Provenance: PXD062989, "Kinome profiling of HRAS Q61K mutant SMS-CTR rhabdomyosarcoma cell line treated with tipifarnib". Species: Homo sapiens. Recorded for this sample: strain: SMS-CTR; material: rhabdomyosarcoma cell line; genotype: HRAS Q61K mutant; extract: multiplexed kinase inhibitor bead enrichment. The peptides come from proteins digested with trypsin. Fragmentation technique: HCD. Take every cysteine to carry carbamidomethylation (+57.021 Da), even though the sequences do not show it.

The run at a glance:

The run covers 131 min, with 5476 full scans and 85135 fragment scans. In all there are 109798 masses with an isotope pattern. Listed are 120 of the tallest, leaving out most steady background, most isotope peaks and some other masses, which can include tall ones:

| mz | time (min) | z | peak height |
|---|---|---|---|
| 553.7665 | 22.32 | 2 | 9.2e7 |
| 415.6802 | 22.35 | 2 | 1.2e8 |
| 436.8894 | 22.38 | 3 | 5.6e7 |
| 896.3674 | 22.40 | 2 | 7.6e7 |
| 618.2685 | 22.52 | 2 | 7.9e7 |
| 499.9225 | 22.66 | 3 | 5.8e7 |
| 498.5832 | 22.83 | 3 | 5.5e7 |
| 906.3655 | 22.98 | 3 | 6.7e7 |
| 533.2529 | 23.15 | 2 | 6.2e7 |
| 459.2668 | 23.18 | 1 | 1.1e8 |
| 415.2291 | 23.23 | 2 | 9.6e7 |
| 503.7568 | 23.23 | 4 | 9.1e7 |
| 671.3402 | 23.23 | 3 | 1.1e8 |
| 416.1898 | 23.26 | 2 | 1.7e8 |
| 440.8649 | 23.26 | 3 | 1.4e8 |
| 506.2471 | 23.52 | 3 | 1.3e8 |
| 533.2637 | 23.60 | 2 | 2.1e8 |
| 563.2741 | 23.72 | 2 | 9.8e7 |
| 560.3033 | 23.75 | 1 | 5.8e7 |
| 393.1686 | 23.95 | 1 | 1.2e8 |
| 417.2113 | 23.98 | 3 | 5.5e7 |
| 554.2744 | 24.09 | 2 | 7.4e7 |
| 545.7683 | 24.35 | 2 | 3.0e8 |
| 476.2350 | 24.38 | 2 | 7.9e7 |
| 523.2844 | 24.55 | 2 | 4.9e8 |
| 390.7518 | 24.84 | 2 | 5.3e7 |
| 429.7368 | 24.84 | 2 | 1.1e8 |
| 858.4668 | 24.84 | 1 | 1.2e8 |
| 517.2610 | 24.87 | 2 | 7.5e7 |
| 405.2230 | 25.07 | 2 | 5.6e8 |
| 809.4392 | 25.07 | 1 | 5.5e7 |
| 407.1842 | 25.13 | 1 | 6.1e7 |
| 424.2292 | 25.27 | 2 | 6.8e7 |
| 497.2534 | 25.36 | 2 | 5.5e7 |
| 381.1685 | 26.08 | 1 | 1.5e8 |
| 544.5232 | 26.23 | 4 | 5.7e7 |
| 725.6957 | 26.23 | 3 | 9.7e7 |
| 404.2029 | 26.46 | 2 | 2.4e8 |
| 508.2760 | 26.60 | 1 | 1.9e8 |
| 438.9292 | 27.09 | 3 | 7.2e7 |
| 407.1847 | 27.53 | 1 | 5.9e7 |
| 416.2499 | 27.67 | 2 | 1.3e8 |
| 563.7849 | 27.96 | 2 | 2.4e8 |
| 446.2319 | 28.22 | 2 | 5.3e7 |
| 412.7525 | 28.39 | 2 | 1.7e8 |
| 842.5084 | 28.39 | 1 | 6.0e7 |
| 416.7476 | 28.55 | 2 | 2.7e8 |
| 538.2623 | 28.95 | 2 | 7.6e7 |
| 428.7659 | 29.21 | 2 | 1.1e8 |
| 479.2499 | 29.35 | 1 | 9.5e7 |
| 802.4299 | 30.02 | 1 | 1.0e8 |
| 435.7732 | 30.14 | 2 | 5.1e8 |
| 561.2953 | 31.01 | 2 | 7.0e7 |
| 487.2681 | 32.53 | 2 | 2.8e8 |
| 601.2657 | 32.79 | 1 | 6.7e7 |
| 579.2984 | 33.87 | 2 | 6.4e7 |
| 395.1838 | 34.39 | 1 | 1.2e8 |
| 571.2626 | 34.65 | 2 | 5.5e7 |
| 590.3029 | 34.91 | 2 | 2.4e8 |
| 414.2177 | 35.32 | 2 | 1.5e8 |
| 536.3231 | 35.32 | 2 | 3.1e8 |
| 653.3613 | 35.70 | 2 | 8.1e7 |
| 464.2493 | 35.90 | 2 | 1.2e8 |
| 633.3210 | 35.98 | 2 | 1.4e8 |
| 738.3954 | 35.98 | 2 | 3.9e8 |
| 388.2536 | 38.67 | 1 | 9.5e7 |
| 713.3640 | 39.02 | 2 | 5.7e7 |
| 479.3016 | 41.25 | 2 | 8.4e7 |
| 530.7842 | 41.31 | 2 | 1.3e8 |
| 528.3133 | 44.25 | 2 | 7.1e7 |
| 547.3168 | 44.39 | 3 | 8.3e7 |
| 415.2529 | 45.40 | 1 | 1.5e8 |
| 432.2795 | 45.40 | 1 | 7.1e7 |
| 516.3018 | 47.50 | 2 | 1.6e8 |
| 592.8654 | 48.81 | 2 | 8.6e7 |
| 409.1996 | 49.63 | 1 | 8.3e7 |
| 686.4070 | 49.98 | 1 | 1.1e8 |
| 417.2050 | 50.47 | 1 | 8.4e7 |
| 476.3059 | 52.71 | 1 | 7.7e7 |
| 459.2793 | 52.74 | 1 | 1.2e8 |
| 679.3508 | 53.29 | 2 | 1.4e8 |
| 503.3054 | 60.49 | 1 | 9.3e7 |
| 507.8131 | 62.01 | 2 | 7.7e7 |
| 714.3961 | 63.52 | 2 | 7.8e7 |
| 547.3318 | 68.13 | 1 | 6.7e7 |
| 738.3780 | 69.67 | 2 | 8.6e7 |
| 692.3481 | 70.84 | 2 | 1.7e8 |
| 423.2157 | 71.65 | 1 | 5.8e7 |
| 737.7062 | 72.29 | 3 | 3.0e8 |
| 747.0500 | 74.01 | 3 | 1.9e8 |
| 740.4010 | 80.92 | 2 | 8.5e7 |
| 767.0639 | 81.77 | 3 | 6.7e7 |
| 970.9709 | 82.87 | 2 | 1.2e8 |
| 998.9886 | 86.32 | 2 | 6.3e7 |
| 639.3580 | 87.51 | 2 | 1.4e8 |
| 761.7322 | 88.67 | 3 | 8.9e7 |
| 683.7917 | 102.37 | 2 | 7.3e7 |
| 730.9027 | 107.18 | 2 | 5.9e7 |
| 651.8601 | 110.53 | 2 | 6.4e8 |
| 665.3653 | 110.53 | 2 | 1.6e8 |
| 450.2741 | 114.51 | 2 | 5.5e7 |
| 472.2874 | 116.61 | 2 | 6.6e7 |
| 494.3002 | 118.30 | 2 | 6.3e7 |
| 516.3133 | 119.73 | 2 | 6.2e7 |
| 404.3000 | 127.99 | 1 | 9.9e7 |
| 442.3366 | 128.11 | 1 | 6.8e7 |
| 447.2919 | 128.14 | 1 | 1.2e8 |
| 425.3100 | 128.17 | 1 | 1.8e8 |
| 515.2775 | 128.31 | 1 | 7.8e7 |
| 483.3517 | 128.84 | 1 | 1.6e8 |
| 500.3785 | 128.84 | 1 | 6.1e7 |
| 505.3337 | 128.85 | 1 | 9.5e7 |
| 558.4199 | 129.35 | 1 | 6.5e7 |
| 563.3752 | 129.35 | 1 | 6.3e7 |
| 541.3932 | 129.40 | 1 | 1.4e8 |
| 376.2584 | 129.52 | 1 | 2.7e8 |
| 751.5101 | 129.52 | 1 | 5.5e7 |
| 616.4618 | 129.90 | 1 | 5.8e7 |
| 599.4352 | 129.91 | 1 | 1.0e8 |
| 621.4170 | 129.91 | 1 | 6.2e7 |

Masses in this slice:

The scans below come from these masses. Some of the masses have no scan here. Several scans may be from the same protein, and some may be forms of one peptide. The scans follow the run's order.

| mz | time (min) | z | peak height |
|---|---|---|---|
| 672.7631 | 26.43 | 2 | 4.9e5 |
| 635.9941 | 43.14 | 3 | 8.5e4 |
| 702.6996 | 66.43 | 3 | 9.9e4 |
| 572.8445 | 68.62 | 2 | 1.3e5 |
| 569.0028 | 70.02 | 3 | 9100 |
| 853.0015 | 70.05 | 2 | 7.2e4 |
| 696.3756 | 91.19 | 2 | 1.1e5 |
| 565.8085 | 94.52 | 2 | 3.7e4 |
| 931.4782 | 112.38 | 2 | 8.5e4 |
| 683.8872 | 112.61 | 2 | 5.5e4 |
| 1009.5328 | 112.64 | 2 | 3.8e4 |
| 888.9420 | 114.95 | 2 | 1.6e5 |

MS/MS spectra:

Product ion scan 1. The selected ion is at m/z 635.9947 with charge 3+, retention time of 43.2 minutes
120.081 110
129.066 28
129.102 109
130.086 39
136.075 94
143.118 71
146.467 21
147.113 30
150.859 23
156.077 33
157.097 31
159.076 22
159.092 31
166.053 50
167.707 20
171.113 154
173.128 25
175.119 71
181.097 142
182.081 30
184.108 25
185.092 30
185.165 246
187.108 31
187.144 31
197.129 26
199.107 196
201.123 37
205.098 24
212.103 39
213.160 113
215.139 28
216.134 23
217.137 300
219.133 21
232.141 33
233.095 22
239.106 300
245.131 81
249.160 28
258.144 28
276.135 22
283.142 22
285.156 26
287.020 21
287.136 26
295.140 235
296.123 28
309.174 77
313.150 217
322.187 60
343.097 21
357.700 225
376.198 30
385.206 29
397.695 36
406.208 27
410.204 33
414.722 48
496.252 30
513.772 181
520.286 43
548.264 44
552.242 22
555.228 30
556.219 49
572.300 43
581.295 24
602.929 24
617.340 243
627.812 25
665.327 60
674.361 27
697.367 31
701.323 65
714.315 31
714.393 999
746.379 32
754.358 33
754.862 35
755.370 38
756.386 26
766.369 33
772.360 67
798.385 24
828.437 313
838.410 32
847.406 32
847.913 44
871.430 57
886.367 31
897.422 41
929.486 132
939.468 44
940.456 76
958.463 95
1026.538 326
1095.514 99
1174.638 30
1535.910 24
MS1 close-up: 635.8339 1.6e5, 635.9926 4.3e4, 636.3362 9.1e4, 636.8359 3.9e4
Best hit: LVVSPDSIHSVAPENEGR, almost certain
Fragment annotation: 175.119 is y1, 181.097 is y3++, 185.165 is a2, 213.160 is b2, 232.141 is y2, 548.264 is y10++, 701.323 is y6, 754.358 is y14++, 754.862 is y14++ iso1, 755.370 is y14++ iso2, 772.360 is y7, 838.410 is y16-H2O++, 847.406 is y16++, 847.913 is y16++ iso1, 871.430 is y8, 940.456 is y9-H2O, 958.463 is y9, 1095.514 is y10

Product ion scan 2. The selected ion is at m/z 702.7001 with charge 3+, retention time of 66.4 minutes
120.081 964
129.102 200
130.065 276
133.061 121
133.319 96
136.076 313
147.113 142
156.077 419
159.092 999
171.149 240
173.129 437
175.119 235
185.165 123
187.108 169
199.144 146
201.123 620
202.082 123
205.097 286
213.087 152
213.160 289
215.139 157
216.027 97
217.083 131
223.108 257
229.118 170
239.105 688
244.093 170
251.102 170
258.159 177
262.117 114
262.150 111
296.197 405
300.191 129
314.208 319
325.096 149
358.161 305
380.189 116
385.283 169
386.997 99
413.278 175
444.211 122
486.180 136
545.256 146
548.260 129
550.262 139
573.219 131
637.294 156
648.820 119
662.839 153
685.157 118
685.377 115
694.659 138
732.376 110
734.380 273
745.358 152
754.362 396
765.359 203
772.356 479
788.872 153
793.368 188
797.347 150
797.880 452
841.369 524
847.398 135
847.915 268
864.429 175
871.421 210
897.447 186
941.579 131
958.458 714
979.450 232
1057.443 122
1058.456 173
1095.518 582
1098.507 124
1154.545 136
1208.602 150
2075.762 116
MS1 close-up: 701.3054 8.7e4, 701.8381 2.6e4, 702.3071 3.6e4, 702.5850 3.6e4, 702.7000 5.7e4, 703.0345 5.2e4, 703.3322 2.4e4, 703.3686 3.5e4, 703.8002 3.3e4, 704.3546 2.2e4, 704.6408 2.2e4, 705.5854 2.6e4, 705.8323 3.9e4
Relative to scan 1, the neutral mass is about 200.12 Da heavier. Shared peaks include that scan's y1, y7, y8, y9, y10, y10++ and y14++. Shifted by that mass: that scan's b2 to 413.278 (b4 here).
Best hit: LSLVVSPDSIHSVAPENEGR, almost certain
Fragment annotation: 173.129 is a2, 175.119 is y1, 201.123 is b2, 296.197 is b3-H2O, 300.191 is internal-SLV, 314.208 is b3, 385.283 is a4, 413.278 is b4, 548.260 is y10++, 550.262 is internal-PDSIH, 637.294 is internal-PDSIHS, 745.358 is y14-H2O++, 754.362 is y14++, 772.356 is y7, 788.872 is y15-H2O++, 797.880 is y15++, 871.421 is y8, 958.458 is y9, 1095.518 is y10, 1208.602 is y11

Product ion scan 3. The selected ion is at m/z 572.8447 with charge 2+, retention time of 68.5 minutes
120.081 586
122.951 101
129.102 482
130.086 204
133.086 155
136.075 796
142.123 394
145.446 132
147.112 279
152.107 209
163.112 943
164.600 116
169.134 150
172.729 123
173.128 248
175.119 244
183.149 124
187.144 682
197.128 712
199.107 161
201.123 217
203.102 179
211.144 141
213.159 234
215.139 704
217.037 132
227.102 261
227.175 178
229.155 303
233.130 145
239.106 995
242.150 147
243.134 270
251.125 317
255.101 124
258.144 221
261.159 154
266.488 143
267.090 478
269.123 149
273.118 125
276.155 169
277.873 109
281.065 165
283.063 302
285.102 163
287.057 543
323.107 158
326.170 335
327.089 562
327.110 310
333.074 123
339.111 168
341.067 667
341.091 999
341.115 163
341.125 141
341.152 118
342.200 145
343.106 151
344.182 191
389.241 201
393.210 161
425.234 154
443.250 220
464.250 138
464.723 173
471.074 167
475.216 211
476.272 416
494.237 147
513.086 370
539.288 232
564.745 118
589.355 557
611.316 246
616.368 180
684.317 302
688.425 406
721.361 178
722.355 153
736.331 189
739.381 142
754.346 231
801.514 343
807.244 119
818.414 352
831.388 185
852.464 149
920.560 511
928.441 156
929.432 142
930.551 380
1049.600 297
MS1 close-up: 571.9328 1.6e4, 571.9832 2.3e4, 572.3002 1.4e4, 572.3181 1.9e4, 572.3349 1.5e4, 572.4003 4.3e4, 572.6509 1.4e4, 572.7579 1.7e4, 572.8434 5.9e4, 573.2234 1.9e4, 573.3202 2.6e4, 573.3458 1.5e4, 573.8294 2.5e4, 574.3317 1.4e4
Best hit: LTELVISLEK, almost certain
Fragment annotation: 129.102 is y1-H2O, 130.086 is y1-NH3, 147.112 is y1, 187.144 is a2, 197.128 is b2-H2O, 215.139 is b2, 258.144 is y2-H2O, 276.155 is y2, 326.170 is b3-H2O, 342.200 is internal-ELV, 344.182 is b3, 389.241 is y3, 443.250 is internal-TELV, 476.272 is y4, 589.355 is y5, 688.425 is y6, 801.514 is y7, 930.551 is y8

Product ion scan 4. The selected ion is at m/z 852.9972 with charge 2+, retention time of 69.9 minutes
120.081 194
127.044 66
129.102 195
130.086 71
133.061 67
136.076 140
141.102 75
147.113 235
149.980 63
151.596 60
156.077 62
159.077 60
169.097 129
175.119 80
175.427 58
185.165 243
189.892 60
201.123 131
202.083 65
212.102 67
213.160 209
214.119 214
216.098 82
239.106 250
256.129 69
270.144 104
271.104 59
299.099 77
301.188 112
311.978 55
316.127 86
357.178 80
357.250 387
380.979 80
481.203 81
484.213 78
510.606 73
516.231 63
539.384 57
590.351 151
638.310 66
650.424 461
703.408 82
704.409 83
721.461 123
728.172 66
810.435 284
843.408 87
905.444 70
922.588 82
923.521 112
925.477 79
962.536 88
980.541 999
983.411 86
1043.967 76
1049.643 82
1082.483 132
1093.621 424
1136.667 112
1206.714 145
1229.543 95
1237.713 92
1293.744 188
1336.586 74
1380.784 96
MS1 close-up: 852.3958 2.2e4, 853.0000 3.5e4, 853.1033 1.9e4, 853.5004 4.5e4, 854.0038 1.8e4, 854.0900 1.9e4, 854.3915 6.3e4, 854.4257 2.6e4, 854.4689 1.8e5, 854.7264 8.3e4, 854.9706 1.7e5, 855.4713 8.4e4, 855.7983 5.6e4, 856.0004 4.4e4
Best hit: LVSPATSQSIAPPVPLK, almost certain
Fragment annotation: 129.102 is y1-H2O, 130.086 is y1-NH3, 147.113 is y1, 185.165 is a2, 213.160 is b2, 256.129 is internal-SPA, 270.144 is internal-PAT, 357.178 is internal-SPAT, 357.250 is y3, 650.424 is y6, 703.408 is y14++, 721.461 is y7, 1049.643 is y10, 1136.667 is y11, 1237.713 is y12

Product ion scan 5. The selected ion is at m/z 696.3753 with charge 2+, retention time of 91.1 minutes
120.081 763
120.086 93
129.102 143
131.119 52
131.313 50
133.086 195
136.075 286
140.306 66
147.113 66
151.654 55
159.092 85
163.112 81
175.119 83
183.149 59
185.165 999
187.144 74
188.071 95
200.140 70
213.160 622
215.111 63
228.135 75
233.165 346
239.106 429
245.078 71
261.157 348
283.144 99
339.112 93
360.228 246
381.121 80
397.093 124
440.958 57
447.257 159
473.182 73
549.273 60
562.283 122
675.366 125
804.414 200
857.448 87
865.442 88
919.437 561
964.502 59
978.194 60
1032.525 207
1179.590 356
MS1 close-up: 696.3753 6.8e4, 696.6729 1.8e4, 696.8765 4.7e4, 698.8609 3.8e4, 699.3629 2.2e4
Best hit: VIFIDELDSVGGK, almost certain
Fragment annotation: 120.081 is immonium F, 129.102 is y1-H2O, 147.113 is y1, 185.165 is a2, 213.160 is b2, 245.078 is internal-DE, 261.157 is y3, 360.228 is b3, 447.257 is y5, 562.283 is y6, 675.366 is y7, 804.414 is y8, 919.437 is y9, 1032.525 is b9, 1179.590 is y11

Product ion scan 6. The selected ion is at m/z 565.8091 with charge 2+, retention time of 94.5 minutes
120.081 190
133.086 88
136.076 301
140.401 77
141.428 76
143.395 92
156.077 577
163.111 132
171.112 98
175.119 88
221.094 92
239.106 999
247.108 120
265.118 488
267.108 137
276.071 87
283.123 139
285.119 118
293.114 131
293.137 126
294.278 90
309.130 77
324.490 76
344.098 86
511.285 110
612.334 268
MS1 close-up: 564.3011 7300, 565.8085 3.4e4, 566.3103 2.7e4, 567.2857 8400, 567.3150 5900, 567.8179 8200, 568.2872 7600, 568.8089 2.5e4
Best hit: EYLITLLEH, almost certain
Fragment annotation: 136.076 is immonium Y, 156.077 is y1, 265.118 is a2, 267.108 is y2-H2O, 285.119 is y2, 293.114 is b2, 511.285 is y4, 612.334 is y5

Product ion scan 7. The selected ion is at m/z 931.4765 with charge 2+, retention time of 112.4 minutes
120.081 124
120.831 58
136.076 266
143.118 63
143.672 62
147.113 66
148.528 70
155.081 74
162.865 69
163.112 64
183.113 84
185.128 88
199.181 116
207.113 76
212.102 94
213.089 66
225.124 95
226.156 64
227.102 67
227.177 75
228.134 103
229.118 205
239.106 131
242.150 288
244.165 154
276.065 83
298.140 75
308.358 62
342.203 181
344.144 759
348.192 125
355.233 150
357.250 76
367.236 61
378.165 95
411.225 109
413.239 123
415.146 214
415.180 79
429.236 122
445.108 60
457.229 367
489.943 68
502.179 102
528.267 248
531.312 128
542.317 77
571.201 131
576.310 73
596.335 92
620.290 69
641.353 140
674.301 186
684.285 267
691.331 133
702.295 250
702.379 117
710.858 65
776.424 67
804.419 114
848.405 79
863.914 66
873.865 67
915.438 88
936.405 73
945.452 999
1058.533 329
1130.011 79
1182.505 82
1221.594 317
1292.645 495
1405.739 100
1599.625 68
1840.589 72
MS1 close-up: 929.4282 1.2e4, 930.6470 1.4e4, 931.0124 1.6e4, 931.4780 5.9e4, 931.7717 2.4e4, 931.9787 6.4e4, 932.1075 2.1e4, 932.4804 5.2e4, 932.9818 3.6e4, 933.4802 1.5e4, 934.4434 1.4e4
Best hit: LDDLLAYLPSDDSSLPK, almost certain
Fragment annotation: 136.076 is immonium Y, 147.113 is y1, 185.128 is internal-LA, 199.181 is internal-LL-CO, 226.156 is y2-H2O, 227.177 is internal-LL, 229.118 is b2, 244.165 is y2, 342.203 is internal-DLL, 344.144 is b3, 348.192 is internal-LAY, 357.250 is y3, 413.239 is internal-DLLA, 415.146 is internal-PSDD, 429.236 is a4, 457.229 is b4, 502.179 is internal-PSDDS, 531.312 is y5, 641.353 is b6, 776.424 is a7, 804.419 is b7, 848.405 is y8, 945.452 is y9, 1058.533 is y10, 1221.594 is y11, 1292.645 is y12, 1405.739 is y13

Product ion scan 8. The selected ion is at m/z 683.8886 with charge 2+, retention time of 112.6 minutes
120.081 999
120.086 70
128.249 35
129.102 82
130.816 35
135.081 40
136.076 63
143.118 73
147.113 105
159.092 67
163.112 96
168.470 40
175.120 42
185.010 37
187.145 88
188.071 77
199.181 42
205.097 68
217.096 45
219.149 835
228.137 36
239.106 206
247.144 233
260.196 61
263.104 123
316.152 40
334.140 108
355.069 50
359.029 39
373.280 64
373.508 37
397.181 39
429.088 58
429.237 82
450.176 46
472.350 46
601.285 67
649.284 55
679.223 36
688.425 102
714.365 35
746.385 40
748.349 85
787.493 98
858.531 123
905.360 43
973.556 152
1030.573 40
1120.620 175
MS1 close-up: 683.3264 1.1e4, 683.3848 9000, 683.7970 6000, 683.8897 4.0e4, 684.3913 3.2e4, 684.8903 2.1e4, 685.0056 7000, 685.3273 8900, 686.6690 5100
Best hit: FVFDAVTDVIIK, highly likely
Fragment annotation: 120.081 is immonium F, 129.102 is y1-H2O, 147.113 is y1, 219.149 is a2, 247.144 is b2, 260.196 is y2, 263.104 is internal-FD, 316.152 is internal-VTD, 334.140 is internal-FDA, 373.280 is y3, 429.237 is internal-TDVI, 472.350 is y4, 688.425 is y6, 787.493 is y7, 858.531 is y8, 973.556 is y9, 1120.620 is y10

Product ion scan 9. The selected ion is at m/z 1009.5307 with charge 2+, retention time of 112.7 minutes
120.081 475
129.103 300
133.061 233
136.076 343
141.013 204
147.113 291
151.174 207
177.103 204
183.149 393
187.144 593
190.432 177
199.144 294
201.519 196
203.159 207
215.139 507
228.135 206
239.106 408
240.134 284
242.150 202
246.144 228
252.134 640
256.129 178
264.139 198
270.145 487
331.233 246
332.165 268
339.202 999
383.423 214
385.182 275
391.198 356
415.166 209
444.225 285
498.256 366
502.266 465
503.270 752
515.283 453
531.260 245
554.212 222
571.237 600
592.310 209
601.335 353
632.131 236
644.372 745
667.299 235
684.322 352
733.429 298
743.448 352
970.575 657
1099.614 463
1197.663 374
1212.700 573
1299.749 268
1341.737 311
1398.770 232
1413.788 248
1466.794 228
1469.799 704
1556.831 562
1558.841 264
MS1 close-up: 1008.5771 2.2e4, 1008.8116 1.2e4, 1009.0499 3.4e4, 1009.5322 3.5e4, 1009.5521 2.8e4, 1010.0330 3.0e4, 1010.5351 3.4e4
Best hit: GTVGFSGAELENLVNQAALK, almost certain
Fragment annotation: 120.081 is immonium F, 129.103 is y1-H2O, 147.113 is y1, 240.134 is b3-H2O, 331.233 is y3, 385.182 is internal-NQAA, 391.198 is internal-VGFS, 444.225 is b5-H2O, 531.260 is b6-H2O, 644.372 is y6, 743.448 is y7, 970.575 is y9, 1099.614 is y10, 1212.700 is y11, 1341.737 is y12, 1469.799 is y14, 1556.831 is y15

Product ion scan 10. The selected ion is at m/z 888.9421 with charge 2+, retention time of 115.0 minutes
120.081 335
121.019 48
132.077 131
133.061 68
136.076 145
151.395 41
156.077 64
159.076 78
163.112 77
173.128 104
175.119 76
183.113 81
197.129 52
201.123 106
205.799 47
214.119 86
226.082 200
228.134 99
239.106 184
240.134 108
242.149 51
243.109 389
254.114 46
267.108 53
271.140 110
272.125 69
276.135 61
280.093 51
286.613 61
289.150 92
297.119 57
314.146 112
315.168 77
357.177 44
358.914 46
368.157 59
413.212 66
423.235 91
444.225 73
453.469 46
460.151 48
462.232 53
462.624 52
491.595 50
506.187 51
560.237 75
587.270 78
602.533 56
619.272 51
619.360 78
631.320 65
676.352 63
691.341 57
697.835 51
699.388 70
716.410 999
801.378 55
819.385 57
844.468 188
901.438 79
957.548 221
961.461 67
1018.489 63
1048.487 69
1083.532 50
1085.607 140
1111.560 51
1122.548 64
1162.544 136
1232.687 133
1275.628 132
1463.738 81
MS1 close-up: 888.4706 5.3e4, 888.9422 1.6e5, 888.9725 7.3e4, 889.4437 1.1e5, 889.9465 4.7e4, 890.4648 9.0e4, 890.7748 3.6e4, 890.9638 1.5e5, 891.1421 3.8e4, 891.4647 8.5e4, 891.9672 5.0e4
Best hit: GTVGFSGAELENLVNQAA, highly likely
Fragment annotation: 120.081 is immonium F, 159.076 is b2, 240.134 is b3-H2O, 271.140 is y3-H2O, 272.125 is y3-NH3, 289.150 is y3, 315.168 is b4, 444.225 is b5-H2O, 462.232 is b5, 901.438 is b10-H2O, 1048.487 is b11, 1083.532 is y10-NH3, 1162.544 is b12, 1275.628 is b13

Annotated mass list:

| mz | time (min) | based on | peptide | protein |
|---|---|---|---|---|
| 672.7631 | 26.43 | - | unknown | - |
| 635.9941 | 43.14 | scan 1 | LVVSPDSIHSVAPENEGR | TMEM43 |
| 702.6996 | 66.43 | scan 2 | LSLVVSPDSIHSVAPENEGR | TMEM43 |
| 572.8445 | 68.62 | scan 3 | LTELVISLEK | ECI1 |
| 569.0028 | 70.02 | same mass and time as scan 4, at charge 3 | LVSPATSQSIAPPVPLK | BUB1 |
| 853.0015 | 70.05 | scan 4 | LVSPATSQSIAPPVPLK | BUB1 |
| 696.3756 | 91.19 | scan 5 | VIFIDELDSVGGK | YME1L1 |
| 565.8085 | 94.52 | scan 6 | EYLITLLEH | BUB1 |
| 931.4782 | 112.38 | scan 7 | LDDLLAYLPSDDSSLPK | COG1 |
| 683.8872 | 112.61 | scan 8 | FVFDAVTDVIIK | GNAI3 (or a close relative) |
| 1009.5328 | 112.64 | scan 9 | GTVGFSGAELENLVNQAALK | YME1L1 |
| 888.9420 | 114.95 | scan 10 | GTVGFSGAELENLVNQAA | YME1L1 |

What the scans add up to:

- Scans 1 and 2: 2 peptides of Transmembrane protein 43 (TMEM43, Q9BTV4). These scans cover residues 68-87 of its 400 residues.
- Scans 4 and 6: 2 peptides of Mitotic checkpoint serine/threonine-protein kinase BUB1 (BUB1, O43683). These scans cover residues 43-51 and 373-389 of its 1085 residues.
- Scans 5, 9 and 10: 3 peptides of ATP-dependent zinc metalloprotease YME1L1 (YME1L1, Q96TA2). These scans cover residues 434-446 and 537-556 of its 773 residues.